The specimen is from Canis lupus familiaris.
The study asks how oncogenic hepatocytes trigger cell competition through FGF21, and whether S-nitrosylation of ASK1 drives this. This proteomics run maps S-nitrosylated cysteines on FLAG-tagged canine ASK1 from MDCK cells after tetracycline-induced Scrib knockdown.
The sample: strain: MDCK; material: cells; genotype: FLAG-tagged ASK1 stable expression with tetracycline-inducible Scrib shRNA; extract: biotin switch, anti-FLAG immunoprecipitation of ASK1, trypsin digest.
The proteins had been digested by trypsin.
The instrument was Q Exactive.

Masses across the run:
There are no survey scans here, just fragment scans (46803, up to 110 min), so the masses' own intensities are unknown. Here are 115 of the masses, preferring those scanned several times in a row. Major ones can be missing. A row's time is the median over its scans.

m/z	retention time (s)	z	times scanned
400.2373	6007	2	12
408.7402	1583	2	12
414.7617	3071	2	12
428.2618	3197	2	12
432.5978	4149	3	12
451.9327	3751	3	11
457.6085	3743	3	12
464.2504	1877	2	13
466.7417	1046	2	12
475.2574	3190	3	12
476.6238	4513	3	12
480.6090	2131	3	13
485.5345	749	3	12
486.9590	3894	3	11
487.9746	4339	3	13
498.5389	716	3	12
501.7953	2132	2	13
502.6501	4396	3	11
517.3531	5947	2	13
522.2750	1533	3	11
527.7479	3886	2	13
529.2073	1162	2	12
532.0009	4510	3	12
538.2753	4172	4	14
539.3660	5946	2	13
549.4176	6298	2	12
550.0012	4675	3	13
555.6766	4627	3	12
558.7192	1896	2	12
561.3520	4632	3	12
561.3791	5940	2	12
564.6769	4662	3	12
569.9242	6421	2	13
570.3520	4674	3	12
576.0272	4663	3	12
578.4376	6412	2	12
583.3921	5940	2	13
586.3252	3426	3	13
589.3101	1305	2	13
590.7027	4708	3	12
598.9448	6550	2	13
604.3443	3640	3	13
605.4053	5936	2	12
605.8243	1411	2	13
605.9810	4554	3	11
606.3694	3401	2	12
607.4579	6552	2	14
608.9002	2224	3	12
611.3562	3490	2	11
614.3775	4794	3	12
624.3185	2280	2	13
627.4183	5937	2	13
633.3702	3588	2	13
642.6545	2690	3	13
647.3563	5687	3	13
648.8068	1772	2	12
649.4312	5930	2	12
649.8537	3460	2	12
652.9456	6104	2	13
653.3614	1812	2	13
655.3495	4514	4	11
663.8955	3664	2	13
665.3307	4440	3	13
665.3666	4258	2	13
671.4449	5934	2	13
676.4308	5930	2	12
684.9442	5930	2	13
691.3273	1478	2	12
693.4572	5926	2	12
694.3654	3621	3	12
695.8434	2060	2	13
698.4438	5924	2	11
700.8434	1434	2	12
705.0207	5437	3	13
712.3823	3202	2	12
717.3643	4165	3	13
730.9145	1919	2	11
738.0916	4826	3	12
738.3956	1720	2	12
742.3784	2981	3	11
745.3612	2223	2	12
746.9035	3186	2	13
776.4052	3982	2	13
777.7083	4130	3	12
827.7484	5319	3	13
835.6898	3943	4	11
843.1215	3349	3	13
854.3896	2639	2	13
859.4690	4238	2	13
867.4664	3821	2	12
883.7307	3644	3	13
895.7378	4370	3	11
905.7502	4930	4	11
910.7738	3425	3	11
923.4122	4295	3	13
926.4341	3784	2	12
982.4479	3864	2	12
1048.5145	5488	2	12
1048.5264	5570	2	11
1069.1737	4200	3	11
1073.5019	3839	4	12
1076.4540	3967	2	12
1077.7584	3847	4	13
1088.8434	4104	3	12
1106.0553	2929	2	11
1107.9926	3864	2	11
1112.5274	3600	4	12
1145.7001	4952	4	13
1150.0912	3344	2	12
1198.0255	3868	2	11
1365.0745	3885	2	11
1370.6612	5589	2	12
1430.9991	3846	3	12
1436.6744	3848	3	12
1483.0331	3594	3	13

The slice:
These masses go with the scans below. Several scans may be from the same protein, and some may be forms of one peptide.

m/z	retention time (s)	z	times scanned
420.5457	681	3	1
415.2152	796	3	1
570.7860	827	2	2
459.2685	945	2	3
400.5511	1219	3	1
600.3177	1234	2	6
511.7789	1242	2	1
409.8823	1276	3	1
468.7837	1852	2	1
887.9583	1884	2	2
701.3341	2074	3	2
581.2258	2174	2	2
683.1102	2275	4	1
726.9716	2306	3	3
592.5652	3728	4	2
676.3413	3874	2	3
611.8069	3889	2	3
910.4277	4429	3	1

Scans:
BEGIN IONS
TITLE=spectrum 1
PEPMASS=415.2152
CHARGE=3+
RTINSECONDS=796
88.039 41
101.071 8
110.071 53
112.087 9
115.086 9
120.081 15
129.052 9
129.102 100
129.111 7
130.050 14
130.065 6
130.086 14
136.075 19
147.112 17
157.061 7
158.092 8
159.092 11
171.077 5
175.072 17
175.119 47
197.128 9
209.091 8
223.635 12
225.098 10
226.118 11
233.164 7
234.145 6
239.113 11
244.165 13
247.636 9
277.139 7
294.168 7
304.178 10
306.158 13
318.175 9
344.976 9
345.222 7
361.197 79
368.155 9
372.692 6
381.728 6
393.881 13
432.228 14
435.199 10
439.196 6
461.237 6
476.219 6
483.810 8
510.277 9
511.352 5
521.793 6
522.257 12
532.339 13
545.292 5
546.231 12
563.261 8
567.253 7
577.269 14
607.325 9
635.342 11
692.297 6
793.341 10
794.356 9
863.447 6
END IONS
Peptide: HRPMLIDM[Oxidation]SK - secure, 99%
Source protein: Plectin (PLEC, A0A8I3MZG2)
Annotated peaks:
m/z 147.112: y1
m/z 234.145: y2
m/z 294.168: b2
m/z 522.257: b4
m/z 635.342: b5
m/z 318.175: b5^2+
m/z 863.447: b7
m/z 432.228: b7^2+
m/z 129.102: y1-H2O
m/z 130.086: y1-NH3
m/z 545.292: y5-CH4SO
m/z 277.139: b2-NH3
m/z 393.881: parent-CH4SO^3+
m/z 88.039: imm D
m/z 110.071: imm H
m/z 112.087: imm R-NH3
m/z 129.111: imm R
Another precursor seems to contribute: THEAQIQEMR, charge 3, m/z 414.87; its peaks: y1 175.119, b2 239.113, y2 306.158, b3 368.155, y3 435.199, y4 563.261, b5 567.253

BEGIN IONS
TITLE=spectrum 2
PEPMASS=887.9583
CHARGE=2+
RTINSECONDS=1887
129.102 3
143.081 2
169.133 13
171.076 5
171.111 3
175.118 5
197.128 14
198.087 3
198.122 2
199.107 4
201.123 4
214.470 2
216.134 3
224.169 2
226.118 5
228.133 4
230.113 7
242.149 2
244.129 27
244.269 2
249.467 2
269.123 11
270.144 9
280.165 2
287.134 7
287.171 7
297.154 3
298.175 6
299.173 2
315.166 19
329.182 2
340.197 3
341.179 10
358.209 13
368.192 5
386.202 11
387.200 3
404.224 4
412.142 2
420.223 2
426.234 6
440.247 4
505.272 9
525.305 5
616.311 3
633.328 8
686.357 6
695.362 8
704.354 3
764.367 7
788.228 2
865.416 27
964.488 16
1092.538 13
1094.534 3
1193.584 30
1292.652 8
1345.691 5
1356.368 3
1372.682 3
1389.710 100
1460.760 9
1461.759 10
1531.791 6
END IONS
Peptide: SGVAAPVTQVTMQTTQR - secure, 99%
Source protein: Plectin (PLEC, A0A8I3MZG2)
Annotated peaks:
m/z 175.118: y1
m/z 404.224: y3
m/z 505.272: y4
m/z 633.328: y5
m/z 764.367: y6
m/z 865.416: y7
m/z 964.488: y8
m/z 1092.538: y9
m/z 1193.584: y10
m/z 1292.652: y11
m/z 1389.710: y12
m/z 695.362: y12^2+
m/z 1460.760: y13
m/z 1531.791: y14
m/z 244.129: b3
m/z 315.166: b4
m/z 386.202: b5
m/z 387.200: y3-NH3
m/z 616.311: y5-NH3
m/z 1372.682: y12-NH3
m/z 686.357: y12-H2O^2+
m/z 226.118: b3-H2O
m/z 297.154: b4-H2O
m/z 368.192: b5-H2O
m/z 216.134: a3
m/z 287.171: a4
m/z 358.209: a5
m/z 143.081: int AA
m/z 169.133: int PV-CO
m/z 171.111: int VA
m/z 197.128: int PV
m/z 201.123: int VT
m/z 228.133: int QV
m/z 230.113: int TQ
m/z 242.149: int VAA
m/z 280.165: int PVT-H2O
m/z 298.175: int PVT
m/z 299.173: int GVAA
m/z 329.182: int VTQ
m/z 426.234: int PVTQ
m/z 525.305: int PVTQV
m/z 1461.759: y13 isotope

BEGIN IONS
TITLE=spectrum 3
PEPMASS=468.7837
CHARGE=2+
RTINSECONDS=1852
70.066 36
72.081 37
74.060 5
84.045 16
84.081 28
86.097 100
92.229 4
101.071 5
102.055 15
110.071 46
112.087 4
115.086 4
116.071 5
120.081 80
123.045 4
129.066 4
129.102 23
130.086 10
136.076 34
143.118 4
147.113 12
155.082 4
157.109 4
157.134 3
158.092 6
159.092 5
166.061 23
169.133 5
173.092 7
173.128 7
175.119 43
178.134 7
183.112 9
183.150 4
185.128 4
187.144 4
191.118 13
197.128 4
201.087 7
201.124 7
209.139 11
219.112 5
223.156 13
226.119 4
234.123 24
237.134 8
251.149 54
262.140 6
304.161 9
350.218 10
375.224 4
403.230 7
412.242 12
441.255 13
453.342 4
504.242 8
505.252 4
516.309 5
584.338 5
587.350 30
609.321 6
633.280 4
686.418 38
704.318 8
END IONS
Peptide: LHVAILDR - secure, 99%
Source protein: Plectin (PLEC, A0A8I3MZG2)
Annotated peaks:
m/z 175.119: y1
m/z 403.230: y3
m/z 516.309: y4
m/z 587.350: y5
m/z 686.418: y6
m/z 412.242: y7^2+
m/z 251.149: b2
m/z 350.218: b3
m/z 157.109: y1-H2O
m/z 158.092: y1-NH3
m/z 223.156: a2
m/z 157.134: int AI-CO
m/z 185.128: int AI
m/z 209.139: int HV-CO
m/z 237.134: int HV
m/z 72.081: imm V
m/z 86.097: imm L/I
m/z 110.071: imm H
m/z 112.087: imm R-NH3
Another precursor seems to contribute: AKLEAAIAEAEER, charge 3, m/z 467.58; its peaks: y2 304.161, y4 504.242, b6 584.338, y5 633.280, y6 704.318

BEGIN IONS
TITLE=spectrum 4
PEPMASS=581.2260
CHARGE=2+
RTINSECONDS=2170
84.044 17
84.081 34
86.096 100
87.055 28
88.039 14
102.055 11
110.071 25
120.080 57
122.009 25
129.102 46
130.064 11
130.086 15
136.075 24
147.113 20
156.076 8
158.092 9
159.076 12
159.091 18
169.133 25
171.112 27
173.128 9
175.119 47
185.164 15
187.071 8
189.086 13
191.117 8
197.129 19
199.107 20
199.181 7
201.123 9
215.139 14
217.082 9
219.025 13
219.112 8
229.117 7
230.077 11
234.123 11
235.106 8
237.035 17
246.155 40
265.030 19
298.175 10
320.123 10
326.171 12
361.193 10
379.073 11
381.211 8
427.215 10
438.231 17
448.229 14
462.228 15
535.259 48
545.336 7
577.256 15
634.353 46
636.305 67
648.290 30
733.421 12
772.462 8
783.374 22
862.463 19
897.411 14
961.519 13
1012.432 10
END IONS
Peptide: C[+45.9877]DNFTSSWR - probable, 90%
Source protein: Plectin (PLEC, A0A8I3MZG2)
Annotated peaks:
m/z 175.119: y1
m/z 361.193: y2
m/z 448.229: y3
m/z 535.259: y4
m/z 636.305: y5
m/z 783.374: y6
m/z 897.411: y7
m/z 1012.432: y8
m/z 265.030: b2
m/z 379.073: b3
m/z 158.092: y1-NH3
m/z 122.009: a1
m/z 237.035: a2
m/z 87.055: imm N
m/z 88.039: imm D
m/z 120.080: imm F
m/z 159.091: imm W
Another precursor seems to contribute: TPVEVPVGSFK, charge 2, m/z 580.32; its peaks: y1 147.113, b2 199.107, b3 298.175, y3 381.211, b4 427.215, y4 438.231, y6 634.353, y7 733.421, y8 862.463

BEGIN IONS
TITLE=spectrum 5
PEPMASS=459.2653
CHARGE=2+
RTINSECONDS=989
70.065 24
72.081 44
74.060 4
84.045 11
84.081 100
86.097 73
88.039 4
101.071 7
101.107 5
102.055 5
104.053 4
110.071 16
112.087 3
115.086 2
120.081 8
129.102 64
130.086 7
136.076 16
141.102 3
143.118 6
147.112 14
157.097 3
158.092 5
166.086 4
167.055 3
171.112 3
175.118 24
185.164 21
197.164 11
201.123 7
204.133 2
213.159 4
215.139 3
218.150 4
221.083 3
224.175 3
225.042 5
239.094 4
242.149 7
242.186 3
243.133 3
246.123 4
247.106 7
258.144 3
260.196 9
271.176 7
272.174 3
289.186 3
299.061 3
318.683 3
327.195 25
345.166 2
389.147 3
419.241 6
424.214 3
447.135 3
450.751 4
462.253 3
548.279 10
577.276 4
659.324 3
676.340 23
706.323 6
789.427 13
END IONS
Peptide: KLQEMLR - secure, 99%
Source protein: Plectin (PLEC, A0A8I3MZG2)
Annotated peaks:
m/z 175.118: y1
m/z 419.241: y3
m/z 548.279: y4
m/z 676.340: y5
m/z 789.427: y6
m/z 242.186: b2
m/z 158.092: y1-NH3
m/z 271.176: y2-NH3
m/z 659.324: y5-NH3
m/z 224.175: b2-H2O
m/z 101.107: a1
m/z 450.751: parent-NH3^2+
m/z 389.147: int QEM
m/z 84.045: imm E-H2O
m/z 84.081: imm K-NH3
m/z 86.097: imm L/I
m/z 101.071: imm Q
m/z 102.055: imm E
m/z 104.053: imm M
m/z 112.087: imm R-NH3

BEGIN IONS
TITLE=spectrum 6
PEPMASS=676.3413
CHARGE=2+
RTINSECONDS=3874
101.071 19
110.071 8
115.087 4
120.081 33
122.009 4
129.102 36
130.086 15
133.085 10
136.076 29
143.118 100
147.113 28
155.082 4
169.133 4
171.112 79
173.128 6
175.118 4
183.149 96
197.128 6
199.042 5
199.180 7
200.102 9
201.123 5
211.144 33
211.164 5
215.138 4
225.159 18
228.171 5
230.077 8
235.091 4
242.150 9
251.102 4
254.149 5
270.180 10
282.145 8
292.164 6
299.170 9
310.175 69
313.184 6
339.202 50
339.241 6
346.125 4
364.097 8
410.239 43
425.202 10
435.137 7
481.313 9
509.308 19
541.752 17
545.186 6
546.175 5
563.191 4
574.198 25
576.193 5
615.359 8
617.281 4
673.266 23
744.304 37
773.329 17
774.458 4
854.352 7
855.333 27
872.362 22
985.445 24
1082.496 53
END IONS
Peptide: GLVPLQAVC[+45.9877]DYK - probable, 90%
Source protein: Plectin (PLEC, A0A8I3MZG2)
Annotated peaks:
m/z 147.113: y1
m/z 310.175: y2
m/z 425.202: y3
m/z 574.198: y4
m/z 673.266: y5
m/z 744.304: y6
m/z 872.362: y7
m/z 985.445: y8
m/z 1082.496: y9
m/z 541.752: y9^2+
m/z 171.112: b2
m/z 270.180: b3
m/z 129.102: y1-H2O
m/z 130.086: y1-NH3
m/z 292.164: y2-H2O
m/z 854.352: y7-H2O
m/z 855.333: y7-NH3
m/z 143.118: a2
m/z 169.133: int VP-CO
m/z 183.149: int PL-CO
m/z 197.128: int VP
m/z 200.102: int QA
m/z 211.144: int PL
m/z 242.150: int LQ
m/z 299.170: int QAV
m/z 313.184: int LQA
m/z 339.202: int PLQ
m/z 364.097: int VC[+45.9877]D
m/z 410.239: int PLQA
m/z 435.137: int AVC[+45.9877]D
m/z 509.308: int PLQAV
m/z 101.071: imm Q
m/z 136.076: imm Y

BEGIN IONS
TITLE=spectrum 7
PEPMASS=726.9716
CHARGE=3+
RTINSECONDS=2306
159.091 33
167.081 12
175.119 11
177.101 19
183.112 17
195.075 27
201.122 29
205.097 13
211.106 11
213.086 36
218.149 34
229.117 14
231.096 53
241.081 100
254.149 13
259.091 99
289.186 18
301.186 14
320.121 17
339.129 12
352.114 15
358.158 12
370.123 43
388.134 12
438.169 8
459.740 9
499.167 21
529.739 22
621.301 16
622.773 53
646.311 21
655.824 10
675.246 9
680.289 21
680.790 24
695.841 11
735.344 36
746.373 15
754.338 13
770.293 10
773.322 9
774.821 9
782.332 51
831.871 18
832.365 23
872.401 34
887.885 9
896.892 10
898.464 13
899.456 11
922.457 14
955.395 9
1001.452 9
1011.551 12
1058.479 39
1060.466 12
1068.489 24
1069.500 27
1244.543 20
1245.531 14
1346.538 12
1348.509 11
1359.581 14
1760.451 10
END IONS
Peptide: EEEEVGFDWGEHNSNMAAK - secure, 99%
Source protein: Plectin (PLEC, A0A8I3MZG2)
Annotated peaks:
m/z 218.149: y2
m/z 289.186: y3
m/z 621.301: y6
m/z 735.344: y7
m/z 872.401: y8
m/z 1001.452: y9
m/z 1058.479: y10
m/z 529.739: y10^2+
m/z 1244.543: y11
m/z 622.773: y11^2+
m/z 1359.581: y12
m/z 680.289: y12^2+
m/z 782.332: y14^2+
m/z 831.871: y15^2+
m/z 259.091: b2
m/z 388.134: b3
m/z 201.122: y2-NH3
m/z 773.322: y14-H2O^2+
m/z 887.885: y16-NH3^2+
m/z 241.081: b2-H2O
m/z 370.123: b3-H2O
m/z 499.167: b4-H2O
m/z 231.096: a2
m/z 177.101: int GF-CO
m/z 205.097: int GF
m/z 211.106: int EV-H2O
m/z 229.117: int EV
m/z 320.121: int GFD
m/z 358.158: int EEV
m/z 438.169: int GEHN
m/z 159.091: imm W
m/z 680.790: y12^2+ isotope
m/z 832.365: y15^2+ isotope

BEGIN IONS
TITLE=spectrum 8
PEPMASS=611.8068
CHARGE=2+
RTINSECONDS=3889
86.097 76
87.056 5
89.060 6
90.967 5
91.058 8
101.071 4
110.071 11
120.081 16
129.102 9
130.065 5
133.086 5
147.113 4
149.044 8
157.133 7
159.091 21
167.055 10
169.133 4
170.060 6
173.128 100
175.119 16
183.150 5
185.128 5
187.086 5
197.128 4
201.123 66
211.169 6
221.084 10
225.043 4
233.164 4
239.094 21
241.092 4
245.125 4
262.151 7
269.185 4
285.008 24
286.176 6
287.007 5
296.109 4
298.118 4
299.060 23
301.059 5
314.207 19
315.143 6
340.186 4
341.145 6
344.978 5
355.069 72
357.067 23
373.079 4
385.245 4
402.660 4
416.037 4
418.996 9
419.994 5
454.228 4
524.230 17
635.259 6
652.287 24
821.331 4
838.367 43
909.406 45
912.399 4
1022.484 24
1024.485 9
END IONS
Peptide: SLLAWQC[+45.9877]LSR - probable, 90%
Source protein: Plectin (PLEC, A0A8I3MZG2)
Annotated peaks:
m/z 175.119: y1
m/z 262.151: y2
m/z 524.230: y4
m/z 652.287: y5
m/z 838.367: y6
m/z 909.406: y7
m/z 1022.484: y8
m/z 201.123: b2
m/z 314.207: b3
m/z 385.245: b4
m/z 245.125: y2-NH3
m/z 635.259: y5-NH3
m/z 173.128: a2
m/z 157.133: int LA-CO
m/z 185.128: int LA
m/z 315.143: int WQ
m/z 86.097: imm L/I
m/z 101.071: imm Q
m/z 159.091: imm W

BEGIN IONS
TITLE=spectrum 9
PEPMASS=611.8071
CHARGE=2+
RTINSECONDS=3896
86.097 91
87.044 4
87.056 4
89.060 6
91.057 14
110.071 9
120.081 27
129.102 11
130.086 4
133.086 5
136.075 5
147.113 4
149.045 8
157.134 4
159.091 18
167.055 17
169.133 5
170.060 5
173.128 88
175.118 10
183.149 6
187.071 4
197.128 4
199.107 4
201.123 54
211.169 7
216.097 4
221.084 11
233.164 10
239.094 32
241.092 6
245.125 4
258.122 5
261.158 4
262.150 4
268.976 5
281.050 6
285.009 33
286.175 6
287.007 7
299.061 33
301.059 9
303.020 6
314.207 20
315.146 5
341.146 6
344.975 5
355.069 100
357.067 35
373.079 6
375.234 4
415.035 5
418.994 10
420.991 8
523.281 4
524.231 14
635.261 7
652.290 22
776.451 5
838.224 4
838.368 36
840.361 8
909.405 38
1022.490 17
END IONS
The same precursor as scan 8 and at about the same time. Recurring here: that scan's b3, y1, y2, y4, y5, y6, y7 and y8.
Peptide: SLLAWQC[+45.9877]LSR - probable, 90%
Source protein: Plectin (PLEC, A0A8I3MZG2)
Annotated peaks:
m/z 175.118: y1
m/z 262.150: y2
m/z 375.234: y3
m/z 524.231: y4
m/z 652.290: y5
m/z 838.368: y6
m/z 909.405: y7
m/z 1022.490: y8
m/z 201.123: b2
m/z 314.207: b3
m/z 245.125: y2-NH3
m/z 635.261: y5-NH3
m/z 173.128: a2
m/z 258.122: int AW
m/z 315.146: int WQ
m/z 86.097: imm L/I
m/z 159.091: imm W

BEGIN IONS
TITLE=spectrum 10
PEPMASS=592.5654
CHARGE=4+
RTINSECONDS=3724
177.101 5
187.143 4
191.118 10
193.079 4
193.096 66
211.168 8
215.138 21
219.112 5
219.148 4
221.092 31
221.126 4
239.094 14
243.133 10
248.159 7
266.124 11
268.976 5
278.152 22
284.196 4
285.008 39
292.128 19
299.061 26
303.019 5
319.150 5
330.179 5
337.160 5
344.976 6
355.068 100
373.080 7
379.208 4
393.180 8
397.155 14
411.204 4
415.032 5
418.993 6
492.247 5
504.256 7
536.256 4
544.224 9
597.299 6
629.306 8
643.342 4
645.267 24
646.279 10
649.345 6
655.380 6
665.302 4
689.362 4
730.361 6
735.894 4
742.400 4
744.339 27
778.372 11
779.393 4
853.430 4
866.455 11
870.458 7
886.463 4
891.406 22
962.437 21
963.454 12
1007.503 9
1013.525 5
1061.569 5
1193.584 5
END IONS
Peptide: LEAQHQALVALWHQLHVDMK - secure, 99%
Source protein: Plectin (PLEC, A0A8I3MZG2)
Annotated peaks:
m/z 278.152: y2
m/z 393.180: y3
m/z 492.247: y4
m/z 629.306: y5
m/z 870.458: y7
m/z 1007.503: y8
m/z 504.256: y8^2+
m/z 1193.584: y9
m/z 597.299: y9^2+
m/z 689.362: y11^2+
m/z 243.133: b2
m/z 778.372: b7
m/z 1061.569: b10
m/z 853.430: y7-NH3
m/z 886.463: y15-NH3^2+
m/z 215.138: a2

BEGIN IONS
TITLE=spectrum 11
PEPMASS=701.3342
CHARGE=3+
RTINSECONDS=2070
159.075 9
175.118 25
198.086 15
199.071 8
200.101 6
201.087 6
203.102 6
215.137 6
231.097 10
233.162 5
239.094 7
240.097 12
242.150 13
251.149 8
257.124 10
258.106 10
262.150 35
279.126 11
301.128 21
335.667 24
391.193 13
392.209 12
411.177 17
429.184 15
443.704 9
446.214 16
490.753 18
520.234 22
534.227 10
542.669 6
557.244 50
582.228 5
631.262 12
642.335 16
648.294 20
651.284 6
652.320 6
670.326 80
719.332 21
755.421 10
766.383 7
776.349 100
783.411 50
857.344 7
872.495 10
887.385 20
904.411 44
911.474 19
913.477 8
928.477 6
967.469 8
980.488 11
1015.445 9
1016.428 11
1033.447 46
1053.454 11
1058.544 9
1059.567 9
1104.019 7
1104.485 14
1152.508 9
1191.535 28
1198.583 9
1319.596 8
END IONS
Peptide: HYQQLLQSAEQGAQEESR - secure, 99%
Source protein: Plectin (PLEC, A0A8I3MZG2)
Annotated peaks:
m/z 175.118: y1
m/z 262.150: y2
m/z 391.193: y3
m/z 520.234: y4
m/z 648.294: y5
m/z 719.332: y6
m/z 776.349: y7
m/z 904.411: y8
m/z 1033.447: y9
m/z 1104.485: y10
m/z 301.128: b2
m/z 429.184: b3
m/z 557.244: b4
m/z 279.126: b4^2+
m/z 670.326: b5
m/z 335.667: b5^2+
m/z 783.411: b6
m/z 392.209: b6^2+
m/z 911.474: b7
m/z 1198.583: b10
m/z 631.262: y5-NH3
m/z 887.385: y8-NH3
m/z 443.704: y8-H2O^2+
m/z 1015.445: y9-H2O
m/z 1016.428: y9-NH3
m/z 651.284: y12-H2O^2+
m/z 411.177: b3-H2O
m/z 652.320: b5-H2O
m/z 766.383: b6-NH3
m/z 980.488: b8-H2O
m/z 490.753: b8-H2O^2+
m/z 642.335: a5
m/z 755.421: a6
m/z 159.075: int SA
m/z 200.101: int AQ
m/z 201.087: int AE
m/z 240.097: int EQ-H2O
m/z 242.150: int QL
m/z 257.124: int QQ
m/z 258.106: int EQ

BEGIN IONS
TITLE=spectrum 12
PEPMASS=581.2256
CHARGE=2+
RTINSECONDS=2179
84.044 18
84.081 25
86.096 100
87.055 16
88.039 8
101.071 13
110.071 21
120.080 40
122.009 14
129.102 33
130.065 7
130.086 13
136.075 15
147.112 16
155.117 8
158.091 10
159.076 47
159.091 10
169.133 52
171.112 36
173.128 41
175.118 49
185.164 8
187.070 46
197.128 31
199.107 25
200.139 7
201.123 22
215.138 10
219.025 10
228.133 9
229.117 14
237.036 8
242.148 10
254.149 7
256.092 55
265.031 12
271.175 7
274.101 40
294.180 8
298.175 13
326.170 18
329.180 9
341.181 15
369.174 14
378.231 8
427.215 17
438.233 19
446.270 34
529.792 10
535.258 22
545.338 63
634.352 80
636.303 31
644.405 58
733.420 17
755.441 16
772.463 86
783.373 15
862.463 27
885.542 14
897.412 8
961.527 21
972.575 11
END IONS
The same precursor as scan 4 and at about the same time. Recurring here: scan 4's b2, y1, y4, y5, y6 and y7.
Peptide: C[+45.9877]DNFTSSWR - probable, 90%
Source protein: Plectin (PLEC, A0A8I3MZG2)
Annotated peaks:
m/z 175.118: y1
m/z 535.258: y4
m/z 636.303: y5
m/z 783.373: y6
m/z 897.412: y7
m/z 265.031: b2
m/z 158.091: y1-NH3
m/z 122.009: a1
m/z 237.036: a2
m/z 87.055: imm N
m/z 88.039: imm D
m/z 120.080: imm F
m/z 159.091: imm W
Another precursor seems to contribute: TPVEVPVGSFK, charge 2, m/z 580.32; its peaks: y1 147.112, b2 199.107, y2 294.180, b3 298.175, b4 427.215, y4 438.233, y6 634.352, y7 733.420, y8 862.463, y9 961.527

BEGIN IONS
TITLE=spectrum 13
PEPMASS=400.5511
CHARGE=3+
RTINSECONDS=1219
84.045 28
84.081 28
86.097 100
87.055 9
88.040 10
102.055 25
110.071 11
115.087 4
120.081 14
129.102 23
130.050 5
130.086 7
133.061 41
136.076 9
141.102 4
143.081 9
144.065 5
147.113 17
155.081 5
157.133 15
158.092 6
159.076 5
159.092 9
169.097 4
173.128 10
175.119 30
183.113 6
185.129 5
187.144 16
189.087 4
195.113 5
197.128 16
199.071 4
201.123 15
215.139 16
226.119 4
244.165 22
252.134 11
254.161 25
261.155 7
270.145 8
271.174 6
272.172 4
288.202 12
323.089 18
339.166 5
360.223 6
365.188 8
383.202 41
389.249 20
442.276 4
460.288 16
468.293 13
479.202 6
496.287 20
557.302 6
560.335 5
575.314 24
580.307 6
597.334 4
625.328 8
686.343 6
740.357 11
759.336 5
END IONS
Peptide: RPELEDATLR - secure, 99%
Source protein: Plectin (PLEC, A0A8I3MZG2)
Annotated peaks:
m/z 175.119: y1
m/z 288.202: y2
m/z 389.249: y3
m/z 460.288: y4
m/z 575.314: y5
m/z 254.161: b2
m/z 383.202: b3
m/z 496.287: b4
m/z 625.328: b5
m/z 740.357: b6
m/z 158.092: y1-NH3
m/z 271.174: y2-NH3
m/z 442.276: y4-H2O
m/z 557.302: y5-H2O
m/z 686.343: y6-H2O
m/z 468.293: a4
m/z 597.334: a5
m/z 187.144: int TL-CO
m/z 197.128: int TL-H2O
m/z 215.139: int TL
m/z 84.045: imm E-H2O
m/z 86.097: imm L/I
m/z 88.040: imm D
m/z 102.055: imm E

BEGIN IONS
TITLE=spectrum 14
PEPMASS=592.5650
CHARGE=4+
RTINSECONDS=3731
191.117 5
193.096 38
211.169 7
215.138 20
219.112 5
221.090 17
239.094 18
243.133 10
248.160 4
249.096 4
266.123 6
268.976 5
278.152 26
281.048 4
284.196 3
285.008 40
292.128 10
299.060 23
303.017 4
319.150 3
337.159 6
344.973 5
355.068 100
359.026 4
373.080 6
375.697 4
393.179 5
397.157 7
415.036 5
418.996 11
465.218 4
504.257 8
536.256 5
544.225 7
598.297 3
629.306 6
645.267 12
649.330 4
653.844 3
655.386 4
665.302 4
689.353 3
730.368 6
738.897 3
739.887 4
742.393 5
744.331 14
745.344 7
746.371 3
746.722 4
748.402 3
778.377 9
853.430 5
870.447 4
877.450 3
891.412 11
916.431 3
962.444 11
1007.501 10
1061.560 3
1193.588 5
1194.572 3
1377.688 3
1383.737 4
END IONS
The same precursor as scan 10 and at about the same time. The peaks in common include that scan's y2, y3, y5, y7, y8, y8^2+, y9 and y11^2+.
Peptide: LEAQHQALVALWHQLHVDMK - secure, 99%
Source protein: Plectin (PLEC, A0A8I3MZG2)
Annotated peaks:
m/z 278.152: y2
m/z 393.179: y3
m/z 629.306: y5
m/z 742.393: y6
m/z 870.447: y7
m/z 1007.501: y8
m/z 504.257: y8^2+
m/z 1193.588: y9
m/z 653.844: y10^2+
m/z 1377.688: y11
m/z 689.353: y11^2+
m/z 738.897: y12^2+
m/z 243.133: b2
m/z 778.377: b7
m/z 1061.560: b10
m/z 853.430: y7-NH3
m/z 730.368: y12-NH3^2+
m/z 215.138: a2
m/z 284.196: int ALV
m/z 337.159: int AQH
m/z 465.218: int AQHQ

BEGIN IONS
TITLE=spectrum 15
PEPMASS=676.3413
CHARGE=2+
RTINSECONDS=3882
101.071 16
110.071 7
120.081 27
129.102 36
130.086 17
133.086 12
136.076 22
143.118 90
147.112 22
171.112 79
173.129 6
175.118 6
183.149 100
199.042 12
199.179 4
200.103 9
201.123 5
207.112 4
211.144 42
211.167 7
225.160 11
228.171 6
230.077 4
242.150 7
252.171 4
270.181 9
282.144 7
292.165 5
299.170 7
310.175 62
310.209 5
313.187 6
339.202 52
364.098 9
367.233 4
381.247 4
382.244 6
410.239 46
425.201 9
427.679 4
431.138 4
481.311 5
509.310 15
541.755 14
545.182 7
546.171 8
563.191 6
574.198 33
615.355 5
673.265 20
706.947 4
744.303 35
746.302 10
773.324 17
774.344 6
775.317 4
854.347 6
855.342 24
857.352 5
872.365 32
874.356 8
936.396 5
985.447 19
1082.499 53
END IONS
The same precursor as scan 6 and at about the same time. Recurring here: that scan's y3, y4, y5, y6, y7, y8, y9 and y9^2+.
Peptide: GLVPLQAVC[+45.9877]DYK - probable, 90%
Source protein: Plectin (PLEC, A0A8I3MZG2)
Annotated peaks:
m/z 147.112: y1
m/z 310.175: y2
m/z 425.201: y3
m/z 574.198: y4
m/z 673.265: y5
m/z 744.303: y6
m/z 872.365: y7
m/z 985.447: y8
m/z 1082.499: y9
m/z 541.755: y9^2+
m/z 171.112: b2
m/z 270.181: b3
m/z 367.233: b4
m/z 129.102: y1-H2O
m/z 130.086: y1-NH3
m/z 292.165: y2-H2O
m/z 854.347: y7-H2O
m/z 855.342: y7-NH3
m/z 427.679: y7-H2O^2+
m/z 252.171: b3-H2O
m/z 143.118: a2
m/z 183.149: int PL-CO
m/z 200.103: int QA
m/z 211.144: int PL
m/z 242.150: int LQ
m/z 299.170: int QAV
m/z 310.209: int LVP
m/z 313.187: int LQA
m/z 339.202: int PLQ
m/z 364.098: int VC[+45.9877]D
m/z 410.239: int PLQA
m/z 509.310: int PLQAV
m/z 101.071: imm Q
m/z 136.076: imm Y

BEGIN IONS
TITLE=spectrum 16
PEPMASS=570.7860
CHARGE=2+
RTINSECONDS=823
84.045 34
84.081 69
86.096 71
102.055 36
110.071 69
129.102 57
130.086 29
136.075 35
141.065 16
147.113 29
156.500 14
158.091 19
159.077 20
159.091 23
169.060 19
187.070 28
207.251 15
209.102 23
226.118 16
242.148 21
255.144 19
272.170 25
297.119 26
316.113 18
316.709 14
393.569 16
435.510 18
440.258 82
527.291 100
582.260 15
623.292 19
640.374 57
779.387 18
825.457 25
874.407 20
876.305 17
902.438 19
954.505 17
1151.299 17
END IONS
Peptide: ADEGQLSPAPR - secure, 99%
Source protein: Plectin (PLEC, A0A8I3MZG2)
Annotated peaks:
m/z 272.170: y2
m/z 440.258: y4
m/z 527.291: y5
m/z 640.374: y6
m/z 825.457: y8
m/z 954.505: y9
m/z 187.070: b2
m/z 316.113: b3
m/z 158.091: y1-NH3
m/z 255.144: y2-NH3
m/z 169.060: b2-H2O
m/z 159.077: a2
m/z 242.148: int QL
m/z 84.045: imm E-H2O
m/z 86.096: imm L/I
m/z 102.055: imm E

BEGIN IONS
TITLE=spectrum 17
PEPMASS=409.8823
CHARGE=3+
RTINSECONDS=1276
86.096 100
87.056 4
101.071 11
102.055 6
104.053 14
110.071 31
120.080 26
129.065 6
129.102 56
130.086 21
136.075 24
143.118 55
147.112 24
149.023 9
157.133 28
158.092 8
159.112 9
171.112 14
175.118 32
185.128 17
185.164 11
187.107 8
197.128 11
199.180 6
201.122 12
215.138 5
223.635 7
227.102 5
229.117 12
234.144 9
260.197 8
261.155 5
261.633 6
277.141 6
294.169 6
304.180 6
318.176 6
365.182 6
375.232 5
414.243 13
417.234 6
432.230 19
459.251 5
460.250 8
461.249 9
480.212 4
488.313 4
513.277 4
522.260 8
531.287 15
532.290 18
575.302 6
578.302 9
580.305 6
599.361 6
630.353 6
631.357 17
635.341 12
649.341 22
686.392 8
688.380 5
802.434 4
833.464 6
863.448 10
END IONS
Compared with scan 1, the neutral mass is about 16.00 Da lighter. Recurring here: that scan's b2, b4, b5, b5^2+, b7, b7^2+, y1 and y2.
Peptide: HRPMLIDMSK - secure, 99%
Source protein: Plectin (PLEC, A0A8I3MZG2)
Annotated peaks:
m/z 147.112: y1
m/z 234.144: y2
m/z 365.182: y3
m/z 480.212: y4
m/z 294.169: b2
m/z 522.260: b4
m/z 261.633: b4^2+
m/z 635.341: b5
m/z 318.176: b5^2+
m/z 863.448: b7
m/z 432.230: b7^2+
m/z 129.102: y1-H2O
m/z 130.086: y1-NH3
m/z 277.141: b2-NH3
m/z 187.107: b3-H2O^2+
m/z 86.096: imm L/I
m/z 104.053: imm M
m/z 110.071: imm H

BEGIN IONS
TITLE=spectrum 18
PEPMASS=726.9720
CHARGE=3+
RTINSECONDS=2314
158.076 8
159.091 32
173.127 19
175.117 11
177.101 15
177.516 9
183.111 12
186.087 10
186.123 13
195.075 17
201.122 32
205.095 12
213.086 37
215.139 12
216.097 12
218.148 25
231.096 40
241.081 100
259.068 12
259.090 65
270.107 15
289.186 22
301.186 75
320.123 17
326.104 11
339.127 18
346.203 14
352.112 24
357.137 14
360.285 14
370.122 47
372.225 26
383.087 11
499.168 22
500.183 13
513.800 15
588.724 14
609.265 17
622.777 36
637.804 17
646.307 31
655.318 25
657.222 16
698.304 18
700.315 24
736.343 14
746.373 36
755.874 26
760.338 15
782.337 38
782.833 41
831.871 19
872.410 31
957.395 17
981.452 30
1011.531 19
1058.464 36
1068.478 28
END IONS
The same precursor as scan 7 and at about the same time. The peaks in common include that scan's b2, y2, y3, y8, y10, y11^2+, y14^2+ and y15^2+.
Peptide: EEEEVGFDWGEHNSNMAAK - probable, 90%
Source protein: Plectin (PLEC, A0A8I3MZG2)
Annotated peaks:
m/z 218.148: y2
m/z 289.186: y3
m/z 872.410: y8
m/z 1058.464: y10
m/z 622.777: y11^2+
m/z 782.337: y14^2+
m/z 831.871: y15^2+
m/z 259.090: b2
m/z 201.122: y2-NH3
m/z 241.081: b2-H2O
m/z 370.122: b3-H2O
m/z 499.168: b4-H2O
m/z 231.096: a2
m/z 320.123: int GFD
m/z 159.091: imm W
m/z 782.833: y14^2+ isotope

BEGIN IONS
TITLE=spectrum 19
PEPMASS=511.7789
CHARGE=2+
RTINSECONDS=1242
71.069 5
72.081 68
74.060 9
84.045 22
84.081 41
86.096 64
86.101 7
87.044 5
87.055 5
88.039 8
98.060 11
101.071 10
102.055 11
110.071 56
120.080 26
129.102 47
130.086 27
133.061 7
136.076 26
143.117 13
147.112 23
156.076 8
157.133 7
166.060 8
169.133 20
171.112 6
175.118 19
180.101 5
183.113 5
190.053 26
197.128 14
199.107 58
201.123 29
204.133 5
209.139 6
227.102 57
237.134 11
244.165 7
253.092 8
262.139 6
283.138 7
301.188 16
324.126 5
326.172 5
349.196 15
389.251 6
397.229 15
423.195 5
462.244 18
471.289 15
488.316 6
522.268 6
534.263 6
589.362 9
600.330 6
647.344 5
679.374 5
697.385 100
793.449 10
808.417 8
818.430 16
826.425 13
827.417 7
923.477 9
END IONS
Peptide: VPEPEGLGPK - secure, 99%
Source protein: Plectin (PLEC, A0A8I3MZG2)
Annotated peaks:
m/z 147.112: y1
m/z 244.165: y2
m/z 301.188: y3
m/z 471.289: y5
m/z 600.330: y6
m/z 697.385: y7
m/z 349.196: y7^2+
m/z 826.425: y8
m/z 923.477: y9
m/z 462.244: y9^2+
m/z 197.128: b2
m/z 326.172: b3
m/z 129.102: y1-H2O
m/z 130.086: y1-NH3
m/z 679.374: y7-H2O
m/z 808.417: y8-H2O
m/z 169.133: a2
m/z 72.081: imm V
m/z 84.045: imm E-H2O
m/z 84.081: imm K-NH3
m/z 86.096: imm L/I
m/z 102.055: imm E

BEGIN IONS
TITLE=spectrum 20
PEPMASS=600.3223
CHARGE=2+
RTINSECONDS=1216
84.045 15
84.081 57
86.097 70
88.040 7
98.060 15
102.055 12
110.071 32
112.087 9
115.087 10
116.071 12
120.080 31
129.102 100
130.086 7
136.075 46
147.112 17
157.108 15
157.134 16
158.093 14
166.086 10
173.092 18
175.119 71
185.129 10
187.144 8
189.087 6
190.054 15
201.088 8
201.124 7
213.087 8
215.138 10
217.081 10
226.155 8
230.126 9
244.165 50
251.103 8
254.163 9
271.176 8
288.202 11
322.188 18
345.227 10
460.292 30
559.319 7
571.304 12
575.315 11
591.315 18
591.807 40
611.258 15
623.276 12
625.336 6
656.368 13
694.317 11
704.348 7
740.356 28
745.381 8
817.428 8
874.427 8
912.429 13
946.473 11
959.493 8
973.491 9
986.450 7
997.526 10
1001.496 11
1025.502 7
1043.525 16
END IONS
The same neutral mass as scan 13, at another charge and at about the same time. Shared peaks include that scan's b2, b5, b6, y1, y2, y4 and y5.
Peptide: RPELEDATLR - secure, 99%
Source protein: Plectin (PLEC, A0A8I3MZG2)
Annotated peaks:
m/z 175.119: y1
m/z 288.202: y2
m/z 460.292: y4
m/z 575.315: y5
m/z 704.348: y6
m/z 817.428: y7
m/z 946.473: y8
m/z 1043.525: y9
m/z 254.163: b2
m/z 625.336: b5
m/z 740.356: b6
m/z 912.429: b8
m/z 157.108: y1-H2O
m/z 158.093: y1-NH3
m/z 271.176: y2-NH3
m/z 591.315: parent-H2O^2+
m/z 591.807: parent-NH3^2+
m/z 84.045: imm E-H2O
m/z 86.097: imm L/I
m/z 88.040: imm D
m/z 102.055: imm E
m/z 112.087: imm R-NH3

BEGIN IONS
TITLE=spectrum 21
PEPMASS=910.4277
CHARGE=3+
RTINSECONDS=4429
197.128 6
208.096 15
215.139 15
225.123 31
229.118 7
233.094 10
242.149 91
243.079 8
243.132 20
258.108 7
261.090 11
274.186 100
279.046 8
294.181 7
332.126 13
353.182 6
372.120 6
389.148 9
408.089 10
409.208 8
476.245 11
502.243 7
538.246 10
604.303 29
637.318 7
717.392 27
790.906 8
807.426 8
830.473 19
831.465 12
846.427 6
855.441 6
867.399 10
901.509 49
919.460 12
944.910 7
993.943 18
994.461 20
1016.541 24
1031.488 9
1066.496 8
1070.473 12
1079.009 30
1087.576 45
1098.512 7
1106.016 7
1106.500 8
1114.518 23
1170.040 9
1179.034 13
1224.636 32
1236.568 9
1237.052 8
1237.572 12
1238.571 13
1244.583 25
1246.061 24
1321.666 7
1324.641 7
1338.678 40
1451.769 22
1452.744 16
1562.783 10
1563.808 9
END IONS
Peptide: LQMEAGLC[+45.9877]EEQLNHADALLQSDVR - probable, 90%
Source protein: Plectin (PLEC, A0A8I3MZG2)
Annotated peaks:
m/z 274.186: y2
m/z 476.245: y4
m/z 604.303: y5
m/z 717.392: y6
m/z 830.473: y7
m/z 901.509: y8
m/z 1016.541: y9
m/z 1087.576: y10
m/z 1224.636: y11
m/z 1338.678: y12
m/z 1451.769: y13
m/z 919.460: y16^2+
m/z 993.943: y17^2+
m/z 1079.009: y19^2+
m/z 1114.518: y20^2+
m/z 1179.034: y21^2+
m/z 1244.583: y22^2+
m/z 242.149: b2
m/z 502.243: b4
m/z 1321.666: y12-NH3
m/z 1562.783: y14-NH3
m/z 846.427: y15-NH3^2+
m/z 1070.473: y19-NH3^2+
m/z 1106.016: y20-NH3^2+
m/z 1170.040: y21-H2O^2+
m/z 225.123: b2-NH3
m/z 233.094: int ME-CO
m/z 243.079: int ME-H2O
m/z 258.108: int EQ
m/z 261.090: int ME
m/z 279.046: int C[+45.9877]E
m/z 332.126: int MEA
m/z 389.148: int QME
m/z 408.089: int C[+45.9877]EE

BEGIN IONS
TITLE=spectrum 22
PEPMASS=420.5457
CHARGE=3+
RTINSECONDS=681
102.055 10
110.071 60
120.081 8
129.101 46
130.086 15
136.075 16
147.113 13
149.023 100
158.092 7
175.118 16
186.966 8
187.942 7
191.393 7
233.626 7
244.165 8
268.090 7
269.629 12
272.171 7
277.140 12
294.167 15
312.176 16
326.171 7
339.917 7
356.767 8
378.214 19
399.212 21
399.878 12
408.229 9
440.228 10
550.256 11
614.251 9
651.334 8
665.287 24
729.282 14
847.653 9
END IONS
Against scan 1, this peptide measures about 15.99 Da heavier. Shared peaks include that scan's b2 and y1. Moved by the same mass, divided by the ion's charge: that scan's b5 to 651.334, b5^2+ to 326.171, b7^2+ to 440.228.
Peptide: HRPM[Oxidation]LIDM[Oxidation]SK - secure, 99%
Source protein: Plectin (PLEC, A0A8I3MZG2)
Annotated peaks:
m/z 147.113: y1
m/z 294.167: b2
m/z 269.629: b4^2+
m/z 651.334: b5
m/z 326.171: b5^2+
m/z 440.228: b7^2+
m/z 129.101: y1-H2O
m/z 130.086: y1-NH3
m/z 277.140: b2-NH3
m/z 399.212: parent-CH4SO^3+
m/z 110.071: imm H

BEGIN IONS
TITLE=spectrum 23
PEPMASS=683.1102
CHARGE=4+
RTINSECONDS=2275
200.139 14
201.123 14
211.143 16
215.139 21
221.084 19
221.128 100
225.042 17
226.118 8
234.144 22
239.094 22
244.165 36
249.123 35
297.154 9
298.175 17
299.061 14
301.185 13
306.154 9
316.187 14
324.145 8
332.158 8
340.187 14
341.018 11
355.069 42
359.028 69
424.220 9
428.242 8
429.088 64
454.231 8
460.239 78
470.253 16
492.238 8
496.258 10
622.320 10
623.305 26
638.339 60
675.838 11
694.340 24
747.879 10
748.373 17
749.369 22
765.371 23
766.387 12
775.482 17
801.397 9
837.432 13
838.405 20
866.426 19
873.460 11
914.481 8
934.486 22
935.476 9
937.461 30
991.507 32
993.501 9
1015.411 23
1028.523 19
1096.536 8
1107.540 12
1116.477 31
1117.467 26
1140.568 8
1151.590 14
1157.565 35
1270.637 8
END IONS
Peptide: QVEVTVHKGDQYQLLGPAQPAHWK - probable, 90%
Source protein: Plectin (PLEC, A0A8I3MZG2)
Annotated peaks:
m/z 470.253: y3
m/z 638.339: y5
m/z 837.432: y7
m/z 934.486: y8
m/z 991.507: y9
m/z 496.258: y9^2+
m/z 749.369: y6-NH3
m/z 1028.523: y18-H2O^2+
m/z 200.139: a2
Another precursor seems to contribute: TLTLVDTGIGM[Oxidation]TK, charge 2, m/z 683.37; its peaks: b2 215.139, b3 316.187, y6 622.320, y9 937.461, y11 1151.590

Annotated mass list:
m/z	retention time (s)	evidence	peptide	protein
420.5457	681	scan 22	HRPM[Oxidation]LIDM[Oxidation]SK	PLEC
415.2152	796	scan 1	HRPMLIDM[Oxidation]SK	PLEC
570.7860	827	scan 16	ADEGQLSPAPR	PLEC
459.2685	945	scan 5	KLQEMLR	PLEC
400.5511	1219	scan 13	RPELEDATLR	PLEC
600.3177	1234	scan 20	RPELEDATLR	PLEC
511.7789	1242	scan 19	VPEPEGLGPK	PLEC
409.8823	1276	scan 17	HRPMLIDMSK	PLEC
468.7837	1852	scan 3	LHVAILDR	PLEC
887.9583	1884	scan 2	SGVAAPVTQVTMQTTQR	PLEC
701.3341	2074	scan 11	HYQQLLQSAEQGAQEESR	PLEC
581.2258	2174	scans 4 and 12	C[+45.9877]DNFTSSWR	PLEC
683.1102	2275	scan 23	QVEVTVHKGDQYQLLGPAQPAHWK	PLEC
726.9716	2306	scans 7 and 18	EEEEVGFDWGEHNSNMAAK	PLEC
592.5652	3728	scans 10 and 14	LEAQHQALVALWHQLHVDMK	PLEC
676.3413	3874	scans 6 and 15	GLVPLQAVC[+45.9877]DYK	PLEC
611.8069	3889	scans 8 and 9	SLLAWQC[+45.9877]LSR	PLEC
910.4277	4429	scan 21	LQMEAGLC[+45.9877]EEQLNHADALLQSDVR	PLEC

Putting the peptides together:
- Scans 1, 2, 3, 4, 5, 6, 7, 8, 9, 10, 11, 12, 13, 14, 15, 16, 17, 18, 19, 20, 21, 22 and 23: 15 peptides of Plectin (PLEC, A0A8I3MZG2). These scans cover residues 123-132, 300-308, 320-329, 493-500, 521-544, 614-640, 694-704, 753-771, 857-863, 922-957, 989-1018 and 1081-1098 of its 4664 residues.